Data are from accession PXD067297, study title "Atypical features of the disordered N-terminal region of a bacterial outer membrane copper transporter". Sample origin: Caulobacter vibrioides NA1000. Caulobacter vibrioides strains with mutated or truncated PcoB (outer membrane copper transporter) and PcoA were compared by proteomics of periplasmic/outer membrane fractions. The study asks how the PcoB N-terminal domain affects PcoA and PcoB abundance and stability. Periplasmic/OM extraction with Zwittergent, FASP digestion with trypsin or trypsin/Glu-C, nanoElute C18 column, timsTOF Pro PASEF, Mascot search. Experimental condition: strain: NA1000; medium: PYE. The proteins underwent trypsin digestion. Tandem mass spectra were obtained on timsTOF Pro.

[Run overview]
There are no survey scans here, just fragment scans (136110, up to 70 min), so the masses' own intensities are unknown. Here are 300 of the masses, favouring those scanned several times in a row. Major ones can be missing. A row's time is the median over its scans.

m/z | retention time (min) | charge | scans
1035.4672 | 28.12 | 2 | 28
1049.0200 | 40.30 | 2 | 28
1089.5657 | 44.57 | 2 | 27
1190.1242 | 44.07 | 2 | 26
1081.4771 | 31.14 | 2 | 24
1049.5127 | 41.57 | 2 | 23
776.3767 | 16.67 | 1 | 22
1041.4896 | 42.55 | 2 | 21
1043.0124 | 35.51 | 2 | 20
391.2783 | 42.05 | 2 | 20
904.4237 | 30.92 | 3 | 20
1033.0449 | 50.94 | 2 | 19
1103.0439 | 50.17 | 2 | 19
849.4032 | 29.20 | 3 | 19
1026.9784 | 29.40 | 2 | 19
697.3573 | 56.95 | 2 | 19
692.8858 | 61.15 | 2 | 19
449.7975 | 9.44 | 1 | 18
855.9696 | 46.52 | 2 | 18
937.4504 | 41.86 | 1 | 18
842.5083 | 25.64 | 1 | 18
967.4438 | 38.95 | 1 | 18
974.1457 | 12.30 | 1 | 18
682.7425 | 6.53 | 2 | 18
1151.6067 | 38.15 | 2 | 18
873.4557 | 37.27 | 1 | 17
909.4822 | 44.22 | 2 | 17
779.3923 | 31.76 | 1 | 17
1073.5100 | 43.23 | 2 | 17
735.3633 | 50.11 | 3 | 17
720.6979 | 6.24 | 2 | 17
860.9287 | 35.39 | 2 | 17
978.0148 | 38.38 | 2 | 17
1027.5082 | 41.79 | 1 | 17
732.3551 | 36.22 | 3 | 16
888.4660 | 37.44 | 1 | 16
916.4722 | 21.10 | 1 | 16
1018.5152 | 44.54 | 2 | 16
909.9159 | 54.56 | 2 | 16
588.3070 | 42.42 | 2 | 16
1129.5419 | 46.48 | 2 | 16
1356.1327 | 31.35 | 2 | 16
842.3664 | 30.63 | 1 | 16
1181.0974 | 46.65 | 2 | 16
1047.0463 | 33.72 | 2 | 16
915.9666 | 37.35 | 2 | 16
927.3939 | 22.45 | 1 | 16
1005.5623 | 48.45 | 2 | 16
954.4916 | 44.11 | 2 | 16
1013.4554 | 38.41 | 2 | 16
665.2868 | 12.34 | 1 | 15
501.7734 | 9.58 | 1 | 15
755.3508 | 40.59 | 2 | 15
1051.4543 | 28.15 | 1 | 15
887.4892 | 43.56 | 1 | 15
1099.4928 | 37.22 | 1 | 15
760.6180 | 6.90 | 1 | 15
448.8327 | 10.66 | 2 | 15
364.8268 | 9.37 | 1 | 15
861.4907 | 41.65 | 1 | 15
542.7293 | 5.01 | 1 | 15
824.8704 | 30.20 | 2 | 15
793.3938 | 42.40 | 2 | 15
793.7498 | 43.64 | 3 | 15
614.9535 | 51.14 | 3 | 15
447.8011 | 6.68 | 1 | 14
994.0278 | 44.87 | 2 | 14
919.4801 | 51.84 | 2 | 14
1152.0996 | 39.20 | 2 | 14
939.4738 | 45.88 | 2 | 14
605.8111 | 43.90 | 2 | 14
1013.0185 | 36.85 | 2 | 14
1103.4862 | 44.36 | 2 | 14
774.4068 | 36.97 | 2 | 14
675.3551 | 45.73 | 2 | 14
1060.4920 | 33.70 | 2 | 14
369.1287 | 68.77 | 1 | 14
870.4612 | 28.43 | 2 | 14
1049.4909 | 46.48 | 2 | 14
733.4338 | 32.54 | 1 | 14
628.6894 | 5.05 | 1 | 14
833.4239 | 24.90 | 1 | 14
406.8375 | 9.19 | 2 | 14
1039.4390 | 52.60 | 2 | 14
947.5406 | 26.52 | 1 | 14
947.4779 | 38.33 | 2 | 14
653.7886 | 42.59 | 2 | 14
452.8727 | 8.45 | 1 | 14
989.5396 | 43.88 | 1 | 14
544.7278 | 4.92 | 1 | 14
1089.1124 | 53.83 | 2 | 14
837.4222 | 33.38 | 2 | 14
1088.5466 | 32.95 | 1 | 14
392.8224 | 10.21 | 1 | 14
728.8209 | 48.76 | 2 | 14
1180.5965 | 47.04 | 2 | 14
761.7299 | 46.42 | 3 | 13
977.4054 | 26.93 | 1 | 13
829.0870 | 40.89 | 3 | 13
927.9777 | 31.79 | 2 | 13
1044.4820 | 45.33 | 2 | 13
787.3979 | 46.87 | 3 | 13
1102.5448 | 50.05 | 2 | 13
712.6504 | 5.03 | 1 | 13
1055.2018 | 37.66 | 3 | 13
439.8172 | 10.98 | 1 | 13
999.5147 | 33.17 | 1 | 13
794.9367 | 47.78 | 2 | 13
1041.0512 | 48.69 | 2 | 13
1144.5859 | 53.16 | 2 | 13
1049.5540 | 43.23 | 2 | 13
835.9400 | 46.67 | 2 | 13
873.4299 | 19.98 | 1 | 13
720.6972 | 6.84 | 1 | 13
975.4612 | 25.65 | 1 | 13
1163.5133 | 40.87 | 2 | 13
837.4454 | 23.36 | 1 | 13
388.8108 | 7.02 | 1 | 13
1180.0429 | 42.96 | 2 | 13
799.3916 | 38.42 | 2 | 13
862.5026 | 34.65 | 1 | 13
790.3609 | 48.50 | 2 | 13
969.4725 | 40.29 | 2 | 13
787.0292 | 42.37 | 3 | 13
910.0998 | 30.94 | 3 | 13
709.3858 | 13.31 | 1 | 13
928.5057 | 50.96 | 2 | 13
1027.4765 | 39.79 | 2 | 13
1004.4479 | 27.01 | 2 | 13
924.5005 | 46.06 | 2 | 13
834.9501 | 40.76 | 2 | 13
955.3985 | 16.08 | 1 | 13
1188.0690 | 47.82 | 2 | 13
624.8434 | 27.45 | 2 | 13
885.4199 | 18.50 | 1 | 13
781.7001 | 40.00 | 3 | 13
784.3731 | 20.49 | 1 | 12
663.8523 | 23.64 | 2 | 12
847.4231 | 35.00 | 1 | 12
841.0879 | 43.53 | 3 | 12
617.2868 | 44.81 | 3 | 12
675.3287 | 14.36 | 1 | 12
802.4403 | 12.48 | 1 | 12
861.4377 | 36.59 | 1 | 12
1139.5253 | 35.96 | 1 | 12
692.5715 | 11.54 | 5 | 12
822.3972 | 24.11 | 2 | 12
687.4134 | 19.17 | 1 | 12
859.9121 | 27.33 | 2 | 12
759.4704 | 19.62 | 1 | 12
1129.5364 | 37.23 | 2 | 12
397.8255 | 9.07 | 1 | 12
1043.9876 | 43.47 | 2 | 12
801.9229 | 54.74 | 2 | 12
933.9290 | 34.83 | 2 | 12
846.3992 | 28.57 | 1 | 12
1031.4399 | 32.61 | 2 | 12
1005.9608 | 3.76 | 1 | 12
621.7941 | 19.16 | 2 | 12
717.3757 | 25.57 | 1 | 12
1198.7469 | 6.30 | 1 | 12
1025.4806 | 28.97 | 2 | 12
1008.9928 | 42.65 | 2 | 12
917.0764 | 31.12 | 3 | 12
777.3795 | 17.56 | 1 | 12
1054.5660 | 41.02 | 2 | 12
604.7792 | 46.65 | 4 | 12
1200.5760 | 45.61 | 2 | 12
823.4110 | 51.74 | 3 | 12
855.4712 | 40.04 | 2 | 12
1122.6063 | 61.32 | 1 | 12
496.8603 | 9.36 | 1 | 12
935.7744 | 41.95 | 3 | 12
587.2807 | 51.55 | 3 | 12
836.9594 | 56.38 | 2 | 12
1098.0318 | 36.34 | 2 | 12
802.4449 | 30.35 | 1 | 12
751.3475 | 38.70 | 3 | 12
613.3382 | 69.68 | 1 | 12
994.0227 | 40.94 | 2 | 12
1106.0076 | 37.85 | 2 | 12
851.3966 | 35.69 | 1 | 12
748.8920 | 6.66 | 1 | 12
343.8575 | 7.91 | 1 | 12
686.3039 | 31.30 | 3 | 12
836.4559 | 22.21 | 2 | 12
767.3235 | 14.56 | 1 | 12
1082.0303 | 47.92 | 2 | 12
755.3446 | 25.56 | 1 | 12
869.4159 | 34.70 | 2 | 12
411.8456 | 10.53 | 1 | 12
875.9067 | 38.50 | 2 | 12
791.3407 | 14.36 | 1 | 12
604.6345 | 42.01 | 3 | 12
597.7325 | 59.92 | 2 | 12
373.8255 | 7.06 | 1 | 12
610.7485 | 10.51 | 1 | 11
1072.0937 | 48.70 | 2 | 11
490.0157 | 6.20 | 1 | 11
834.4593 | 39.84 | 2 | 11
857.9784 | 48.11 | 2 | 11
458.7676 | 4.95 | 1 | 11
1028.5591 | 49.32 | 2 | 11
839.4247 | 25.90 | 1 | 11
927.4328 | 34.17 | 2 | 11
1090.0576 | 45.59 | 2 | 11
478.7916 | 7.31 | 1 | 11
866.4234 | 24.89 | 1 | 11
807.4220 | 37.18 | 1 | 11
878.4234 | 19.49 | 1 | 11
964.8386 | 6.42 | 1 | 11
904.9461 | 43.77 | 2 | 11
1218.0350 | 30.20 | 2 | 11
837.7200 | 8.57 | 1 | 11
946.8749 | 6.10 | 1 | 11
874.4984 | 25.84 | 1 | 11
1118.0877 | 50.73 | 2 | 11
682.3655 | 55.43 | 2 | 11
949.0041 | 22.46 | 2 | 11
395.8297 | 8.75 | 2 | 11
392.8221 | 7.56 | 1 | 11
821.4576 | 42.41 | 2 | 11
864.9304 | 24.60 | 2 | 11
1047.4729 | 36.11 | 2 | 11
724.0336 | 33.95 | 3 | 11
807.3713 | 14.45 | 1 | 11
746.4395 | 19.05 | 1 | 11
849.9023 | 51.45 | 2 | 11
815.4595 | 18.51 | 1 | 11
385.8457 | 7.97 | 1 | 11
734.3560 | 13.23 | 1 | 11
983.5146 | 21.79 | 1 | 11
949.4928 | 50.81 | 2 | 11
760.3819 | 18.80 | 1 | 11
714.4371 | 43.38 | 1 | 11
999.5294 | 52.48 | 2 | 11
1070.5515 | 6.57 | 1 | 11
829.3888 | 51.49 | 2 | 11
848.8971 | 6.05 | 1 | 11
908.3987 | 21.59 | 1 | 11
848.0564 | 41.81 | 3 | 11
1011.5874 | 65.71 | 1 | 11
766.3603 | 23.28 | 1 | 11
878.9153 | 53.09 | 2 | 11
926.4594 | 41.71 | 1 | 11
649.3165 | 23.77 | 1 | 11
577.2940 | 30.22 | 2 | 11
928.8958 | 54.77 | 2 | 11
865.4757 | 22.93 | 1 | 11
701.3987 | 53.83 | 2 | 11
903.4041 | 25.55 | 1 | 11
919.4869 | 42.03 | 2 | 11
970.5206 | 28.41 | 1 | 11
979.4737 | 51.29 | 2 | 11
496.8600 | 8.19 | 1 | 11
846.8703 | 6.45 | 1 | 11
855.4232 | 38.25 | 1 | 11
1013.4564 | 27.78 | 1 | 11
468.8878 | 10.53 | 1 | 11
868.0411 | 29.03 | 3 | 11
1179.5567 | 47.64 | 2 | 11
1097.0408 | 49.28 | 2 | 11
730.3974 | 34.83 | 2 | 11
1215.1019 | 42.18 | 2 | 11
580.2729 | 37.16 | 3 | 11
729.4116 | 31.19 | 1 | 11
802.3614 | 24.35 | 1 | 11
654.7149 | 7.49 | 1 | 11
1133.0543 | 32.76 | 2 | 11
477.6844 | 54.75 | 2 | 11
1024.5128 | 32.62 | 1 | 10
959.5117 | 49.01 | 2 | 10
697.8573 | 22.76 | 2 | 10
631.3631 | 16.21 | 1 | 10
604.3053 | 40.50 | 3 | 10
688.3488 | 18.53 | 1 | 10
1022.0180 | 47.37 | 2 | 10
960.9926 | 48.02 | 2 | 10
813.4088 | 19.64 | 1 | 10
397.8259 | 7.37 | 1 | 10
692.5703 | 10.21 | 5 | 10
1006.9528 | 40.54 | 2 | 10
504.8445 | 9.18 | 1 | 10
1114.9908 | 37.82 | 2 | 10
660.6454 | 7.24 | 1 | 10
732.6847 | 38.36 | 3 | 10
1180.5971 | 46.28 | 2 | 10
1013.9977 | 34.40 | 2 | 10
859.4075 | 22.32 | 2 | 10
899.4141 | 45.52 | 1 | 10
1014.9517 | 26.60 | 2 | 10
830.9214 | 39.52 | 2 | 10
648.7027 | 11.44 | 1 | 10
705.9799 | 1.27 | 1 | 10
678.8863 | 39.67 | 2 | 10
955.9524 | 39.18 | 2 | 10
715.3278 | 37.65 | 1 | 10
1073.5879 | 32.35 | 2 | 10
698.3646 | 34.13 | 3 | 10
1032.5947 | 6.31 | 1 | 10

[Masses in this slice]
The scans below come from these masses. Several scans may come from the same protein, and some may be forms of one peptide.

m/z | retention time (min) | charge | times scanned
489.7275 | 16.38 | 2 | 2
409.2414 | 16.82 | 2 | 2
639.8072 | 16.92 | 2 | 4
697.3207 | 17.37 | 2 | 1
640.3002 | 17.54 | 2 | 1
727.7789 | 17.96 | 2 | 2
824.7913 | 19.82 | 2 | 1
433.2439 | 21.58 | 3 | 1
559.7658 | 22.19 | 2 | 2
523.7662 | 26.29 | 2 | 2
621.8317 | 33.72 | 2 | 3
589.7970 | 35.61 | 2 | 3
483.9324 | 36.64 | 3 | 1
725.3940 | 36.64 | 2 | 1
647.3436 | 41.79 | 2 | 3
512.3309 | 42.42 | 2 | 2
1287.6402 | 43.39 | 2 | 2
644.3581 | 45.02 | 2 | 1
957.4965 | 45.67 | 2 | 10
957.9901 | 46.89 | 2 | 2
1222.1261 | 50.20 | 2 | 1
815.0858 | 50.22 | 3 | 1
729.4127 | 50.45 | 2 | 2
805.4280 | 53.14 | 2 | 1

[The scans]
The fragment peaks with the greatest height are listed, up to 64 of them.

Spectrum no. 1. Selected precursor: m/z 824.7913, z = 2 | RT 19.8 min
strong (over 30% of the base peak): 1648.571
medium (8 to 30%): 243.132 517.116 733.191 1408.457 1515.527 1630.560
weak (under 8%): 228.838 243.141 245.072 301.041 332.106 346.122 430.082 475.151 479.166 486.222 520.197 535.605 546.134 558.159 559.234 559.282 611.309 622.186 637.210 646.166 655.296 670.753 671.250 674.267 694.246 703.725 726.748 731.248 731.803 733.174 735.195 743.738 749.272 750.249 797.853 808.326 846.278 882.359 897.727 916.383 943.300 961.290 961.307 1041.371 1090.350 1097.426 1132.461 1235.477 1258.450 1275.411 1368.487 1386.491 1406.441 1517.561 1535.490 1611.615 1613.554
Best candidate: LESDNEDLSESEED, carrying a potassium ion in place of a proton (+37.956 Da) at an undetermined site
Certainty: very likely
Peak labels: 1648.571 -> p+ | 517.116 -> y4+ | 1515.527 -> b13+ | 733.191 -> y6+ | 243.132 -> b2+ | 1406.441 -> y12+ | 1535.490 -> y13+ | 1386.491 -> b12+ | 671.250 -> b6-NH3+ | 430.082 -> y3+ | 846.278 -> y7+ | 646.166 -> y5+ | 1090.350 -> y9+ | 961.307 -> y8+ | 916.383 -> b8+ | 943.300 -> y8-H2O+ | 332.106 -> internal ESD | 1132.461 -> b10+ | 1368.487 -> b12-H2O+ | 559.234 -> b5+

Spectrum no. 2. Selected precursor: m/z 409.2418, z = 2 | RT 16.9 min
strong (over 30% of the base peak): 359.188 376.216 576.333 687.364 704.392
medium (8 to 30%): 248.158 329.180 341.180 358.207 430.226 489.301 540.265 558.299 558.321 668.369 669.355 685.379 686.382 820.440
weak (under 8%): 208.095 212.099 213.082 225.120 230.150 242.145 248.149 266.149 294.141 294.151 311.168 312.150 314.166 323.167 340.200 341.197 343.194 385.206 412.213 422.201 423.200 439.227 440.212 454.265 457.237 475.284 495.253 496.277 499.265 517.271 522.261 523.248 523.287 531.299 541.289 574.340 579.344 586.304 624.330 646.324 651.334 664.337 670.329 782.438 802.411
Best candidate: LQSLQTK
Certainty: very likely
Peak labels: 576.333 -> y5+ | 687.364 -> y6-NH3+ | 704.392 -> y6+ | 359.188 -> y3-NH3+ | 376.216 -> y3+ | 358.207 -> y3-H2O+ | 686.382 -> y6-H2O+ | 489.301 -> y4+ | 248.158 -> y2+ | 329.180 -> b3+ | 558.321 -> y5-H2O+ | 430.226 -> internal SLQT | 242.145 -> b2+ | 311.168 -> b3-H2O+ | 343.194 -> internal LQT | 312.150 -> b3-NH3+ | 457.237 -> internal QSLQ | 225.120 -> b2-NH3+ | 230.150 -> y2-H2O+

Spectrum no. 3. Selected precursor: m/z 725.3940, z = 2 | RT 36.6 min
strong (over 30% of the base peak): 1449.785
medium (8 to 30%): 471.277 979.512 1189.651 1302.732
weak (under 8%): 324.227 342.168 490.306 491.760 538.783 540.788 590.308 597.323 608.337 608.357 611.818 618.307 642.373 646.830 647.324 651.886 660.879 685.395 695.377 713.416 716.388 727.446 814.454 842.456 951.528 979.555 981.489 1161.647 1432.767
Best candidate: RLQIMAEHPLLE
Certainty: near certain
Peak labels: 1449.785 -> p+ | 1189.651 -> b10+ | 979.512 -> b8+ | 1302.732 -> b11+ | 471.277 -> y4+ | 842.456 -> b7+ | 538.783 -> b9++ | 1161.647 -> a10+ | 814.454 -> a7+ | 608.337 -> y5+ | 716.388 -> p-H2O++ | 324.227 -> internal PLL | 642.373 -> b5+ | 713.416 -> b6+

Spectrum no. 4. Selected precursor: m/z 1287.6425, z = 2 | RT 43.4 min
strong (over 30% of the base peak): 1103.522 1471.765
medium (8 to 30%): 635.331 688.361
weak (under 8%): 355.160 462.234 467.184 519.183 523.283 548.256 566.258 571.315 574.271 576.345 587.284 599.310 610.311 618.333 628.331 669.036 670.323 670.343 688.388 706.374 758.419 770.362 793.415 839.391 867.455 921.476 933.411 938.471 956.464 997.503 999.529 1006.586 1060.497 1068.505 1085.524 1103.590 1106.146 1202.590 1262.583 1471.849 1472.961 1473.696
Best candidate: not identified

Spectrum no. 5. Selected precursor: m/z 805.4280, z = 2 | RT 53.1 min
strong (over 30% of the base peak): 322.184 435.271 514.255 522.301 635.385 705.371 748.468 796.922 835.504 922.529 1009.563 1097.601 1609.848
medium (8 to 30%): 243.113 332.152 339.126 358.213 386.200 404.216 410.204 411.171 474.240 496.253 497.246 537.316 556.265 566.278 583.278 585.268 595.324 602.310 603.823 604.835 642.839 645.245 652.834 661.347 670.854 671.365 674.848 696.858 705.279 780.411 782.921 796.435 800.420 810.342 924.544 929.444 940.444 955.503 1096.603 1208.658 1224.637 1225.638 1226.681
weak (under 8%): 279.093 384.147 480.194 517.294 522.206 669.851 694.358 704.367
Best candidate: SIANQSSSSILSLFR
Certainty: near certain
Peak labels: 1609.848 -> p+ | 522.301 -> y4+ | 1009.563 -> y9+ | 796.922 -> p-NH3++ | 922.529 -> y8+ | 705.371 -> y13++ | 435.271 -> y3+ | 514.255 -> b5+ | 748.468 -> y6+ | 322.184 -> y2+ | 835.504 -> y7+ | 635.385 -> y5+ | 1096.603 -> y10+ | 696.858 -> y13-NH3++ | 386.200 -> b4+ | 661.347 -> y12-NH3++ | 1225.638 -> y11+ iso1 | 796.435 -> p-H2O++ | 496.253 -> b5-H2O+ | 583.278 -> b6-H2O+ | 603.823 -> y11-H2O++ | 1224.637 -> y11+ | 669.851 -> y12++

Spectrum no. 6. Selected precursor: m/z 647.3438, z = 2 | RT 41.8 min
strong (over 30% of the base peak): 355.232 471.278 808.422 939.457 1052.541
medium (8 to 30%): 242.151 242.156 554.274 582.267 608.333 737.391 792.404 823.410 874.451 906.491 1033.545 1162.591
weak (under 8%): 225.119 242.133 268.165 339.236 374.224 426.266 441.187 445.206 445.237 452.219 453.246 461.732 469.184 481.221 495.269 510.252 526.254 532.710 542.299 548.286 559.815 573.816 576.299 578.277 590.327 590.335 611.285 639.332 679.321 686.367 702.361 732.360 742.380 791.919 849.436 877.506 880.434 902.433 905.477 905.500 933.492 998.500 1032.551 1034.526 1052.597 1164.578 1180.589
Relative to scan 3, this peptide measures about 156.10 Da lighter. The peaks in common include scan 3's y4+ and y5+. Moved by the same mass: scan 3's b7+ to 686.367 (b6+ here), b8+ to 823.410 (b7+ here), b10+ to 1033.545 (b9+ here).
Best candidate: LQIMAEHPLLE
Certainty: near certain
Peak labels: 1052.541 -> y9+ | 808.422 -> y7+ | 939.457 -> y8+ | 355.232 -> b3+ | 471.278 -> y4+ | 1162.591 -> y10-H2O+ | 608.333 -> y5+ | 823.410 -> b7+ | 1033.545 -> b9+ | 242.151 -> b2+ | 737.391 -> y6+ | 573.816 -> b10++ | 590.327 -> y5-H2O+ | 469.184 -> internal MAEH | 1180.589 -> y10+ | 686.367 -> b6+ | 374.224 -> y3+ | 1034.526 -> y9-H2O+ | 452.219 -> b8-NH3++

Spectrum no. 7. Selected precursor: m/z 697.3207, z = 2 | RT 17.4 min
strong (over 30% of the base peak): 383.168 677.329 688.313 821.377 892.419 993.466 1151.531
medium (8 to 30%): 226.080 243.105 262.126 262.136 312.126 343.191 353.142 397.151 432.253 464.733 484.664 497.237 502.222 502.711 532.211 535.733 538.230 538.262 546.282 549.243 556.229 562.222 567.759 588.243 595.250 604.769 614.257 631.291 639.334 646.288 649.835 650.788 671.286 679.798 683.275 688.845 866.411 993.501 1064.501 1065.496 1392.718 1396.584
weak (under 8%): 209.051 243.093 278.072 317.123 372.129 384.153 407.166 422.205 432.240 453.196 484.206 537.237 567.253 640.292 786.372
Best candidate: NQSATAGSMNAVKD
Certainty: near certain
Peak labels: 1151.531 -> y12+ | 821.377 -> y8+ | 993.466 -> y10+ | 892.419 -> y9+ | 383.168 -> b4-H2O+ | 677.329 -> y6+ | 688.313 -> p-H2O++ | 631.291 -> y13-H2O++ | 262.136 -> y2+ | 1065.496 -> y11+ iso1 | 1064.501 -> y11+ | 502.222 -> b5+ | 497.237 -> y10++ | 567.759 -> y12-NH3++ | 546.282 -> y5+ | 243.105 -> b2+ | 226.080 -> b2-NH3+ | 556.229 -> b6-NH3+ | 312.126 -> b3-H2O+ | 343.191 -> y3-H2O+ | 567.253 -> y12-H2O++ | 384.153 -> b4-NH3+ | 484.206 -> b5-H2O+ | 432.240 -> y4+ | 640.292 -> y13++

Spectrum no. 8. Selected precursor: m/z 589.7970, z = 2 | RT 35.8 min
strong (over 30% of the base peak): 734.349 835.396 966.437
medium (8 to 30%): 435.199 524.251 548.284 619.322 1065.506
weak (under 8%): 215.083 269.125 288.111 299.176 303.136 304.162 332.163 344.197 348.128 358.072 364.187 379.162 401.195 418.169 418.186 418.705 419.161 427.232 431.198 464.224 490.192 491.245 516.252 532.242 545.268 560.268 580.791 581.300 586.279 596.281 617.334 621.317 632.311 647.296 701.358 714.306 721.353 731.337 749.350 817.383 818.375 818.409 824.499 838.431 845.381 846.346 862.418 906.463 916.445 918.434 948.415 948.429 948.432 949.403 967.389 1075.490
Best candidate: LVMTDALMER
Certainty: near certain
Peak labels: 966.437 -> y8+ | 835.396 -> y7+ | 734.349 -> y6+ | 619.322 -> y5+ | 548.284 -> y4+ | 435.199 -> y3+ | 1065.506 -> y9+ | 524.251 -> y9-H2O++ | 948.429 -> y8-H2O+ | 419.161 -> internal MTDA | 817.383 -> y7-H2O+ | 818.375 -> y7-NH3+ | 949.403 -> y8-NH3+ | 560.268 -> b5+ | 431.198 -> internal DALM | 344.197 -> b3+ | 332.163 -> internal VMT | 304.162 -> y2+ | 418.169 -> y3-NH3+ | 580.791 -> p-H2O++ | 427.232 -> b4-H2O+

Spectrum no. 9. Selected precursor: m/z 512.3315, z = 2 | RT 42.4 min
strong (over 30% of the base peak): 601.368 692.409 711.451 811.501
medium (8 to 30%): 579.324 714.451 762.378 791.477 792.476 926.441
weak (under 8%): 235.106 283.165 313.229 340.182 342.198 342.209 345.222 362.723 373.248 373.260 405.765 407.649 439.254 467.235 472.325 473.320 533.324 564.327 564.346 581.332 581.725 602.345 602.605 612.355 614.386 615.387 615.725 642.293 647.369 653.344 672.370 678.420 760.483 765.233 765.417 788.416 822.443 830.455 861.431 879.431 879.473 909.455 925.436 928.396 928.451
Best candidate: IVPLEVVVR
Certainty: near certain
Peak labels: 811.501 -> y7+ | 601.368 -> y5+ | 714.451 -> y6+ | 373.260 -> y3+ | 472.325 -> y4+ | 439.254 -> internal VPLE

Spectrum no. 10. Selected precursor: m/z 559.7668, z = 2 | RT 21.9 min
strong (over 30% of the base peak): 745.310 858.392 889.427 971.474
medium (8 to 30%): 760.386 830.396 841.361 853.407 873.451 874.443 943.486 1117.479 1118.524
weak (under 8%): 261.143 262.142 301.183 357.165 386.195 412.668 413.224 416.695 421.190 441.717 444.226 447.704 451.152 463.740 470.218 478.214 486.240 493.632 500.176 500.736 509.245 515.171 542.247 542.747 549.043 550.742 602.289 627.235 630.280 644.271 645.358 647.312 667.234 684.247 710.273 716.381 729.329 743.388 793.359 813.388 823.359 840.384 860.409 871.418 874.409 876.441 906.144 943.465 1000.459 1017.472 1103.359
Best candidate: TQEDRDLIE
Certainty: near certain
Peak labels: 858.392 -> b7+ | 889.427 -> y7+ | 971.474 -> b8+ | 745.310 -> b6+ | 830.396 -> a7+ | 943.486 -> a8+ | 760.386 -> y6+ | 1118.524 -> p+ | 841.361 -> b7-NH3+ | 871.418 -> y7-H2O+ | 500.736 -> y8-NH3++ | 509.245 -> y8++ | 645.358 -> y5+ | 261.143 -> y2+ | 1017.472 -> y8+ | 421.190 -> b7-NH3++ | 840.384 -> b7-H2O+ | 1000.459 -> y8-NH3+ | 486.240 -> b8++ | 630.280 -> b5+ | 602.289 -> a5+

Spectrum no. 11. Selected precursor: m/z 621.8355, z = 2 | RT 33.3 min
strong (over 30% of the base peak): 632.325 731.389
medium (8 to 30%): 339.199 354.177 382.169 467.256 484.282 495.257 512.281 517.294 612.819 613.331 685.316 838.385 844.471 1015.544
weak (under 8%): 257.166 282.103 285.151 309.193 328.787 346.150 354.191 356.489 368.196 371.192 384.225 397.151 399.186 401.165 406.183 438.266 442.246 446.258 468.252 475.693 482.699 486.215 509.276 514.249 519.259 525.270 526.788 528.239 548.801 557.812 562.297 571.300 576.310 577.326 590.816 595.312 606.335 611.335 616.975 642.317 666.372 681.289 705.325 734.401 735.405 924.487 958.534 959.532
Best candidate: AGVGNLVDADLAK
Certainty: near certain
Peak labels: 731.389 -> y7+ | 632.325 -> y6+ | 382.169 -> b5-NH3+ | 844.471 -> y8+ | 517.294 -> y5+ | 1015.544 -> y10+ | 512.281 -> b6+ | 484.282 -> a6+ | 495.257 -> b6-NH3+ | 613.331 -> p-NH3++ | 446.258 -> y4+ | 285.151 -> b4+ | 384.225 -> internal VGNL | 958.534 -> y9+ | 401.165 -> internal VDAD | 557.812 -> y11++ | 371.192 -> internal ADLA | 548.801 -> y11-H2O++

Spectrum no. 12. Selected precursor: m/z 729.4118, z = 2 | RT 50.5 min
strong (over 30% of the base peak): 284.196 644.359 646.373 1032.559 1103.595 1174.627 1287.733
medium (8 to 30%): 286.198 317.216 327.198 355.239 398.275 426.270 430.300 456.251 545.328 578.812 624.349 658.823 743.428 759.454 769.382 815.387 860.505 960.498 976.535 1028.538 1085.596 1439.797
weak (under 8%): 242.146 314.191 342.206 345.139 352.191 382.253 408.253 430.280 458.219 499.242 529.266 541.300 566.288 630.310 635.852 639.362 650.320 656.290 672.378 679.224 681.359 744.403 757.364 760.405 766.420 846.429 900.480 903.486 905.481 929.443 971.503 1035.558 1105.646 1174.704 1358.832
Best candidate: VALAAGDTITDLLGK
Certainty: near certain
Peak labels: 1032.559 -> y10+ | 1174.627 -> y12+ | 1103.595 -> y11+ | 646.373 -> y6+ | 644.359 -> y13++ | 284.196 -> b3+ | 1287.733 -> y13+ | 545.328 -> y5+ | 860.505 -> y8+ | 426.270 -> b5+ | 355.239 -> b4+ | 578.812 -> y12-H2O++ | 759.454 -> y7+ | 398.275 -> a5+ | 1085.596 -> y11-H2O+ | 430.300 -> y4+ | 317.216 -> y3+ | 1028.538 -> b11+ | 681.359 -> b8-H2O+ | 408.253 -> b5-H2O+ | 345.139 -> internal AGDT | 635.852 -> y13-NH3++

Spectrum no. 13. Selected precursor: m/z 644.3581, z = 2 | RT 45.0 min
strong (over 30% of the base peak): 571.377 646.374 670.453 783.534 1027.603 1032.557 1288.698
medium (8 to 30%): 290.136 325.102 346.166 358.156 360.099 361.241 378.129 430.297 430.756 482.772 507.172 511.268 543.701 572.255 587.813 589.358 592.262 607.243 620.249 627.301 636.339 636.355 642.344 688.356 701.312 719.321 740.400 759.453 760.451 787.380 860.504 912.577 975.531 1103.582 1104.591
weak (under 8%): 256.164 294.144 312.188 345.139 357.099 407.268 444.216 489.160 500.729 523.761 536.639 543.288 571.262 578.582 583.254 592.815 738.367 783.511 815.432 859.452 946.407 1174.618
Relative to scan 12, the neutral mass is about 170.11 Da lighter. Recurring here: scan 12's y4+, y6+, y7+, y8+, y10+, y11+ and y12+. Moved by the same mass: that scan's b5+ to 256.164 (b3+ here).
Best candidate: LAAGDTITDLLGK
Certainty: near certain
Peak labels: 646.374 -> y6+ | 1032.557 -> y10+ | 1104.591 -> y11+ iso1 | 860.504 -> y8+ | 1103.582 -> y11+ | 642.344 -> b7+ | 975.531 -> y9+ | 759.453 -> y7+ | 430.297 -> y4+ | 587.813 -> y12++ | 430.756 -> y8++ | 1174.618 -> y12+ | 256.164 -> b3+ | 543.288 -> y11-H2O++ | 345.139 -> internal AGDT

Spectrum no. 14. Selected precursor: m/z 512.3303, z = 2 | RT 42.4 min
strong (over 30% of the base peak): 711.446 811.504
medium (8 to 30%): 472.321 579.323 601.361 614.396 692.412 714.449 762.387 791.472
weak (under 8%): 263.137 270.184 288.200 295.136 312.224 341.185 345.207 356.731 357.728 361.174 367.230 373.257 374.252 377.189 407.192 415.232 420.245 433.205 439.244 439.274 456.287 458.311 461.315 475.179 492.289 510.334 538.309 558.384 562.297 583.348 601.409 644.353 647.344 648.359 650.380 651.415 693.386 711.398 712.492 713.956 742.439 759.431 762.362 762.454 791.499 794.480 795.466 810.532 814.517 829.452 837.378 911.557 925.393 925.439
The same precursor as scan 9 and at about the same time. The peaks in common include that scan's y3+, y4+, y5+, y6+ and y7+.
Best candidate: IVPLEVVVR
Certainty: near certain
Peak labels: 811.504 -> y7+ | 601.361 -> y5+ | 714.449 -> y6+ | 472.321 -> y4+ | 373.257 -> y3+ | 583.348 -> y5-H2O+ | 357.728 -> y6++ | 794.480 -> y7-NH3+ | 651.415 -> b6+

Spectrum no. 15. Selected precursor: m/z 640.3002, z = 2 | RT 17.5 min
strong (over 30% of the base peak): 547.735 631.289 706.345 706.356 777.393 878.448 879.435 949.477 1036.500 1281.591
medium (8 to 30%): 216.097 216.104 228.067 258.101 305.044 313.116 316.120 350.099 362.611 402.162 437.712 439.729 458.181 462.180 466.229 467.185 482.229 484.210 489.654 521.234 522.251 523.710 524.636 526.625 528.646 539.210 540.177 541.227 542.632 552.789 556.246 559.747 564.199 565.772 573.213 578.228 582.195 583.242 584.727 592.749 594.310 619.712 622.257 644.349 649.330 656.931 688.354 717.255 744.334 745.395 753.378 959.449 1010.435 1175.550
Best candidate: NQ[+0.9840]SATAGSMNAVK
Certainty: likely
Alternatives: N[+0.9840]QSATAGSMNAVK [long shot]
The doubt is over which residue is modified.
Peak labels for the first candidate: 631.289 -> p-H2O++ | 1036.500 -> y11+ | 949.477 -> y10+ | 777.393 -> y8+ | 878.448 -> y9+ | 706.356 -> y7+ | 216.097 -> a2+ | 649.330 -> y6+ | 313.116 -> b3-H2O+ | 402.162 -> b4+ | 688.354 -> y7-H2O+ | 439.729 -> y9++ | 556.246 -> b6-H2O+ | 466.229 -> y10-H2O++

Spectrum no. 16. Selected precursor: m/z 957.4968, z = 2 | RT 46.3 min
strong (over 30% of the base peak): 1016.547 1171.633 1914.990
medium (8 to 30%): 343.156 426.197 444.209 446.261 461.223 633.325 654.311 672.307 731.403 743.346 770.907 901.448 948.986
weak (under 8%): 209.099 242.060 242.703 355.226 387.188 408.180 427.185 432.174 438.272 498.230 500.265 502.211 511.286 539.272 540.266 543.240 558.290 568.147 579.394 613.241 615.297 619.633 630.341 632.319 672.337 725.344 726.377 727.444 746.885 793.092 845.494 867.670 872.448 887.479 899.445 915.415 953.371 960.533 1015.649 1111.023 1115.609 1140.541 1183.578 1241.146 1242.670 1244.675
Against scan 11, the neutral mass is about 671.32 Da heavier. The peaks in common include that scan's y4+, y6+ and y7+. Shifted by that mass: that scan's b6+ to 1183.578 (b12+ here).
Best candidate: LQDSLDAGVGNLVDADLAK
Certainty: very likely
Peak labels: 1171.633 -> y12+ | 672.307 -> b6+ | 743.346 -> b7+ | 444.209 -> b4+ | 731.403 -> y7+ | 446.261 -> y4+ | 770.907 -> y16-NH3++ | 948.986 -> p-NH3++ | 426.197 -> b4-H2O+ | 654.311 -> b6-H2O+ | 539.272 -> b5-H2O+ | 540.266 -> b5-NH3+ | 725.344 -> b7-H2O+ | 427.185 -> b4-NH3+ | 500.265 -> y5-NH3+ | 615.297 -> y6-NH3+ | 632.319 -> y6+ | 899.445 -> b9+ | 1183.578 -> b12+ | 1242.670 -> y13+ | 387.188 -> internal SLDA

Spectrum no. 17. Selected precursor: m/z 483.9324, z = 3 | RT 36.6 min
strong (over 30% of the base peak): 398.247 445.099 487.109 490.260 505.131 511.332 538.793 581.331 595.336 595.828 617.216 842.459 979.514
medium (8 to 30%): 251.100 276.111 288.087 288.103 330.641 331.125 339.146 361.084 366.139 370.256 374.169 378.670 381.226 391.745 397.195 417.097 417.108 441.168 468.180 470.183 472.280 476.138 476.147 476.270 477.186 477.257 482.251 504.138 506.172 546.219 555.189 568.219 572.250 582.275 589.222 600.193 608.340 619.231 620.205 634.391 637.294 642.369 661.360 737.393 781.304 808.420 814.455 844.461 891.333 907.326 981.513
The same neutral mass as scan 3, in a different charge state and at about the same time. Recurring here: that scan's b5+, b7+, b8+, b9++ and y5+.
Best candidate: RLQIMAEHPLLE
Certainty: near certain
Peak labels: 511.332 -> b4+ | 490.260 -> b8++ | 979.514 -> b8+ | 398.247 -> b3+ | 842.459 -> b7+ | 595.336 -> b10++ | 538.793 -> b9++ | 814.455 -> a7+ | 737.393 -> y6+ | 370.256 -> a3+ | 808.420 -> y7+ | 608.340 -> y5+ | 381.226 -> b3-NH3+ | 642.369 -> b5+

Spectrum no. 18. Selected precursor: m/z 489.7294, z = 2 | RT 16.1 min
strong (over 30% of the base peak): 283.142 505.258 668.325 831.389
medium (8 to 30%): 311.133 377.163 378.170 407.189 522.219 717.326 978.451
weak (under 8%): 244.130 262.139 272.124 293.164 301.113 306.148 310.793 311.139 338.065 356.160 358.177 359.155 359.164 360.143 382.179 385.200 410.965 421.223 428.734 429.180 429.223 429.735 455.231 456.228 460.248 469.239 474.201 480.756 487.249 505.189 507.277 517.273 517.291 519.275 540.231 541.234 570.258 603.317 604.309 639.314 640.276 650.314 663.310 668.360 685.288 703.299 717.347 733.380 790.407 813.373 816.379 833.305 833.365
Best candidate: FYYKDDK
Certainty: near certain
Peak labels: 668.325 -> y5+ | 831.389 -> y6+ | 283.142 -> a2+ | 505.258 -> y4+ | 978.451 -> p+ | 717.326 -> b5+ | 522.219 -> internal YKDD | 377.163 -> y3+ | 407.189 -> y6-H2O++ | 262.139 -> y2+ | 813.373 -> y6-H2O+ | 650.314 -> y5-H2O+ | 487.249 -> y4-H2O+ | 311.139 -> b2+ | 244.130 -> y2-H2O+ | 570.258 -> internal YYKD | 360.143 -> y3-NH3+ | 359.155 -> y3-H2O+ | 474.201 -> b3+ | 455.231 -> internal YYK | 359.164 -> b5++

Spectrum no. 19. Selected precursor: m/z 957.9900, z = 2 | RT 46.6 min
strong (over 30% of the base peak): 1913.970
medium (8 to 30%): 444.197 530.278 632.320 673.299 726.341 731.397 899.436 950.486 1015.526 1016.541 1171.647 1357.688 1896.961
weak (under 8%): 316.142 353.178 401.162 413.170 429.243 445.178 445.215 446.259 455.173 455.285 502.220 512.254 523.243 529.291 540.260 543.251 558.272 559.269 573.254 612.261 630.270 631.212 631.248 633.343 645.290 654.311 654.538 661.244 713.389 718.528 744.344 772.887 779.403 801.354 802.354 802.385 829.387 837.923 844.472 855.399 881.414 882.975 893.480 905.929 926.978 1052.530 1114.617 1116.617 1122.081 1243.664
Compared with scan 16, the neutral mass is about 0.99 Da heavier. The peaks in common include that scan's y4+, y6+ and y7+. Moved by the same mass: that scan's b6+ to 673.299, b7+ to 744.344.
Best candidate: LQ[+0.9840]DSLDAGVGNLVDADLAK
Certainty: very likely
Peak labels: 673.299 -> b6+ | 731.397 -> y7+ | 1015.526 -> y10+ | 530.278 -> a5+ | 1357.688 -> y14+ | 632.320 -> y6+ | 446.259 -> y4+ | 540.260 -> b5-H2O+ | 744.344 -> b7+ | 779.403 -> y16++ | 558.272 -> b5+ | 802.354 -> b8+ iso1 | 401.162 -> internal VDAD | 801.354 -> b8+ | 1114.617 -> y11+ | 844.472 -> y8+ | 713.389 -> y7-H2O+

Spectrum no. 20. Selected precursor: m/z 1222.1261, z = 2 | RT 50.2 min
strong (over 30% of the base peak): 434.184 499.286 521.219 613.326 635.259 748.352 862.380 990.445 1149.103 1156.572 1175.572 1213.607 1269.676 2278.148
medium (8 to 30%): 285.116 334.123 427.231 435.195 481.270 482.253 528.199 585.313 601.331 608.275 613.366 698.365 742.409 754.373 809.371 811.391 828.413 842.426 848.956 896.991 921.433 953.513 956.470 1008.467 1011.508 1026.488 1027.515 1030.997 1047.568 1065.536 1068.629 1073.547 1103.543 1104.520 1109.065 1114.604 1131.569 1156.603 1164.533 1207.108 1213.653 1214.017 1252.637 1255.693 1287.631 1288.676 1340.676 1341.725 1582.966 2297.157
Best candidate: ALNSINTNSGALIALQNLNSTNAE
Certainty: near certain
Peak labels: 990.445 -> y9+ | 862.380 -> y8+ | 635.259 -> y6+ | 1269.676 -> b13+ | 521.219 -> y5+ | 613.326 -> b6+ | 434.184 -> y4+ | 1213.607 -> p-NH3++ | 1156.572 -> y11-H2O+ | 748.352 -> y7+ | 499.286 -> b5+ | 2278.148 -> b23-H2O+ | 1156.603 -> b12+ | 1287.631 -> y12+ | 828.413 -> b8+ | 1026.488 -> b11-NH3+ | 1103.543 -> y10+ | 481.270 -> b5-H2O+ | 427.231 -> internal ALQN | 482.253 -> b5-NH3+ | 811.391 -> b8-NH3+ | 1252.637 -> b13-NH3+

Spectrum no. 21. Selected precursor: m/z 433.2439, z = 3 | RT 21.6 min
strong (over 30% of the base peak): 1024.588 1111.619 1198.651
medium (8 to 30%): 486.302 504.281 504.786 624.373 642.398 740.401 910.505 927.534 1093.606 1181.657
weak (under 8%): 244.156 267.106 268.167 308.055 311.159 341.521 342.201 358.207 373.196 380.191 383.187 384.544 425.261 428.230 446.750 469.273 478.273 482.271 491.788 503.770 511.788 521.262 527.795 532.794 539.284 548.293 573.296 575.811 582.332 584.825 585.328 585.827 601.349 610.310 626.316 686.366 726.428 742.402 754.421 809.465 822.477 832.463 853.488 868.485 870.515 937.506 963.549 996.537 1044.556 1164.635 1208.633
Best candidate: VSSPGIDRPLTR
Certainty: near certain
Peak labels: 1198.651 -> y11+ | 1024.588 -> y9+ | 1111.619 -> y10+ | 927.534 -> y8+ | 642.398 -> y5+ | 486.302 -> y4+ | 1093.606 -> y10-H2O+ | 910.505 -> y8-NH3+ | 740.401 -> y6-NH3+ | 504.281 -> y9-NH3++ | 870.515 -> y7+ | 342.201 -> y9+++ | 853.488 -> y7-NH3+ | 482.271 -> internal IDRP | 268.167 -> internal PGI | 469.273 -> y4-NH3+ | 511.788 -> b10++

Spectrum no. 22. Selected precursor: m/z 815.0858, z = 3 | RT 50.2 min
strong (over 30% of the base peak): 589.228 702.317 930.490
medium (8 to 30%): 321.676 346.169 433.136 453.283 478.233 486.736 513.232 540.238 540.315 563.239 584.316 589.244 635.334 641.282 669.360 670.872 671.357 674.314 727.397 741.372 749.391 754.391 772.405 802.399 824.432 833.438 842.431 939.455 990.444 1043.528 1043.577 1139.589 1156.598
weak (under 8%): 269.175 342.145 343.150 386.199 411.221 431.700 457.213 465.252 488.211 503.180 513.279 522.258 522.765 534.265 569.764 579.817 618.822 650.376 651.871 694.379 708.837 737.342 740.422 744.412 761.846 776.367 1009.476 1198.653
Best candidate: ALNSINTNSGALIALQNLNSTNAE
Certainty: toss-up
Peak labels: 1139.589 -> b12-NH3+ | 1043.528 -> b11+ | 990.444 -> y9+ | 1156.598 -> b12+ | 386.199 -> b4+

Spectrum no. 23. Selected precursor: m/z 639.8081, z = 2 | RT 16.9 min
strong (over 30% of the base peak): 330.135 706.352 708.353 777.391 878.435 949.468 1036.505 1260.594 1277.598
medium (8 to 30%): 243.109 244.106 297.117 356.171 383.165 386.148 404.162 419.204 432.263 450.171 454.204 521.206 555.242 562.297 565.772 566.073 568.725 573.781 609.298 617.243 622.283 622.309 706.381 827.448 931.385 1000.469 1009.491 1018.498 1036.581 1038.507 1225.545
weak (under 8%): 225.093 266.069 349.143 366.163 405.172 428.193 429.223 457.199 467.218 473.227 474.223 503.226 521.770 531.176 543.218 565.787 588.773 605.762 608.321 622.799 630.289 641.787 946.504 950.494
Compared with scan 7, this peptide measures about 115.03 Da lighter. Recurring here: that scan's b2+. Moved by the same mass: that scan's y6+ to 562.297 (y5+ here), y8+ to 706.352 (y7+ here), y9+ to 777.391 (y8+ here), y10+ to 878.435 (y9+ here), y11+ to 949.468 (y10+ here).
Best candidate: NQSATAGSMNAVK
Certainty: near certain
Peak labels: 777.391 -> y8+ | 706.352 -> y7+ | 1036.505 -> y11+ | 878.435 -> y9+ | 949.468 -> y10+ | 330.135 -> b3+ | 555.242 -> b6-H2O+ | 383.165 -> b4-H2O+ | 562.297 -> y5+ | 1018.498 -> y11-H2O+ | 573.781 -> y12-H2O++ | 243.109 -> b2+ | 630.289 -> b7+

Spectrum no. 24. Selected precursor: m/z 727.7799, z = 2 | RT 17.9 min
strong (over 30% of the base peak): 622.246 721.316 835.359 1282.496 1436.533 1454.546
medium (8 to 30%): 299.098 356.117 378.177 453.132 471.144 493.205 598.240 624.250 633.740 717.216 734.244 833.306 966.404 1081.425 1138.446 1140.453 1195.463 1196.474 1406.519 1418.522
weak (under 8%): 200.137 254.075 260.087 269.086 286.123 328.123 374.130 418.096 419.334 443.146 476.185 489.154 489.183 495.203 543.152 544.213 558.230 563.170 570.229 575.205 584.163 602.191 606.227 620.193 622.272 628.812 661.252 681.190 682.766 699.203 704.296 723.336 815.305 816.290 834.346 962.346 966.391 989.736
Best candidate: DGSGGDMNVEDC[+57.0215]AK
Certainty: near certain
Peak labels: 1454.546 -> p+ | 835.359 -> y7+ | 622.246 -> y5+ | 721.316 -> y6+ | 1282.496 -> y12+ | 493.205 -> y4+ | 471.144 -> b6-H2O+ | 833.306 -> b9+ | 378.177 -> y3+ | 1081.425 -> y9+ | 598.240 -> y11++ | 356.117 -> b5-H2O+ | 966.404 -> y8+ | 717.216 -> b8-NH3+ | 299.098 -> b4-H2O+ | 734.244 -> b8+ | 1138.446 -> y10+ | 1195.463 -> y11+ | 602.191 -> b7-H2O+ | 489.154 -> b6+ | 815.305 -> b9-H2O+ | 620.193 -> b7+ | 476.185 -> y4-NH3+ | 374.130 -> b5+ | 816.290 -> b9-NH3+ | 704.296 -> y6-NH3+ | 200.137 -> y2-H2O+ | 661.252 -> y13-H2O++ | 962.346 -> b10+ | 260.087 -> b3+

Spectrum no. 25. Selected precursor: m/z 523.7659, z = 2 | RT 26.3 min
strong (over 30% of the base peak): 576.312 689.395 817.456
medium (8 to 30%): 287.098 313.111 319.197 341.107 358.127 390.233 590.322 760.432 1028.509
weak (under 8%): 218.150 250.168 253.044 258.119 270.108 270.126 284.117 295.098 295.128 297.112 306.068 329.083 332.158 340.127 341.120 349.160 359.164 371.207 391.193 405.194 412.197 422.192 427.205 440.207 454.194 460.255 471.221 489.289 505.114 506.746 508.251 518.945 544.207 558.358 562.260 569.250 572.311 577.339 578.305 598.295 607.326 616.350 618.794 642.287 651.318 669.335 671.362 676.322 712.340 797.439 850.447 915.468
Best candidate: DNGAIWATAK
Certainty: near certain
Peak labels: 576.312 -> y5+ | 689.395 -> y6+ | 817.456 -> y8+ | 760.432 -> y7+ | 390.233 -> y4+ | 319.197 -> y3+ | 287.098 -> b3+ | 341.107 -> b4-NH3+ | 218.150 -> y2+ | 340.127 -> b4-H2O+ | 371.207 -> internal AIW | 471.221 -> b5+ | 454.194 -> b5-NH3+

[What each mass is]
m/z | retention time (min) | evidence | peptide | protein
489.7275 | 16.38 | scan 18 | FYYKDDK | purC1
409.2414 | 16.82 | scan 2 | LQSLQTK | fljM (or a close relative)
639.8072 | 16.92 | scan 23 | NQSATAGSMNAVK | fljM
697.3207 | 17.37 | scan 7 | NQSATAGSMNAVKD | fljM
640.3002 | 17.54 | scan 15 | NQ[+0.9840]SATAGSMNAVK (site uncertain) | fljM
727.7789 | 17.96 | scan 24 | DGSGGDMNVEDC[+57.0215]AK | rimP
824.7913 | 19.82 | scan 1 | LESDNEDLSESEED with a potassium ion in place of a proton (+37.956 Da) (unlocalised) | rimP
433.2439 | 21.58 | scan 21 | VSSPGIDRPLTR | rimP
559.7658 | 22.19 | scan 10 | TQEDRDLIE | rimP
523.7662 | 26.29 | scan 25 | DNGAIWATAK | fljM (or a close relative)
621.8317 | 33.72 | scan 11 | AGVGNLVDADLAK | fljM (or a close relative)
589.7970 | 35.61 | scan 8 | LVMTDALMER | rimP
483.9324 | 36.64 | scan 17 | RLQIMAEHPLLE | rimP
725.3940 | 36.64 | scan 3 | RLQIMAEHPLLE | rimP
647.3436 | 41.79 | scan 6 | LQIMAEHPLLE | rimP
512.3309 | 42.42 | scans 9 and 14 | IVPLEVVVR | purC1
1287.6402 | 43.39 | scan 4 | unknown | -
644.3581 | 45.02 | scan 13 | LAAGDTITDLLGK | fljM (or a close relative)
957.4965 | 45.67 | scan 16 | LQDSLDAGVGNLVDADLAK | fljM (or a close relative)
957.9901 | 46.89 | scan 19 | LQ[+0.9840]DSLDAGVGNLVDADLAK | fljM (or a close relative)
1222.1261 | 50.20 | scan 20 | ALNSINTNSGALIALQNLNSTNAE | fljM (or a close relative)
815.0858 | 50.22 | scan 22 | ALNSINTNSGALIALQNLNSTNAE (uncertain) | fljM (or a close relative), if the peptide is right
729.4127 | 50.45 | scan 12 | VALAAGDTITDLLGK | fljM (or a close relative)
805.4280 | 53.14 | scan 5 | SIANQSSSSILSLFR | fljM (or a close relative)

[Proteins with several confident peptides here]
- Scans 1, 3, 6, 8, 10, 17, 21 and 24: 7 peptides of Ribosome maturation factor RimP (rimP, B8GX01). These scans cover residues 5-13, 39-64, 87-98, 160-169 and 178-191 of its 191 residues.
- Scans 2, 5, 7, 11, 12, 13, 15, 16, 19, 20, 23 and 25: 10 peptides of Flagellin FljM (fljM, O52529). These scans cover residues 2-25, 44-67, 78-92, 221-239, 244-250 and 259-273 of its 273 residues. 8 of the peptides could also come from a close relative. Scan 22 may belong here too.
- Scans 9, 14 and 18: 2 peptides of Phosphoribosylaminoimidazole-succinocarboxamide synthase 1 (purC1, Q9A5F9). These scans cover residues 87-95 and 121-127 of its 252 residues.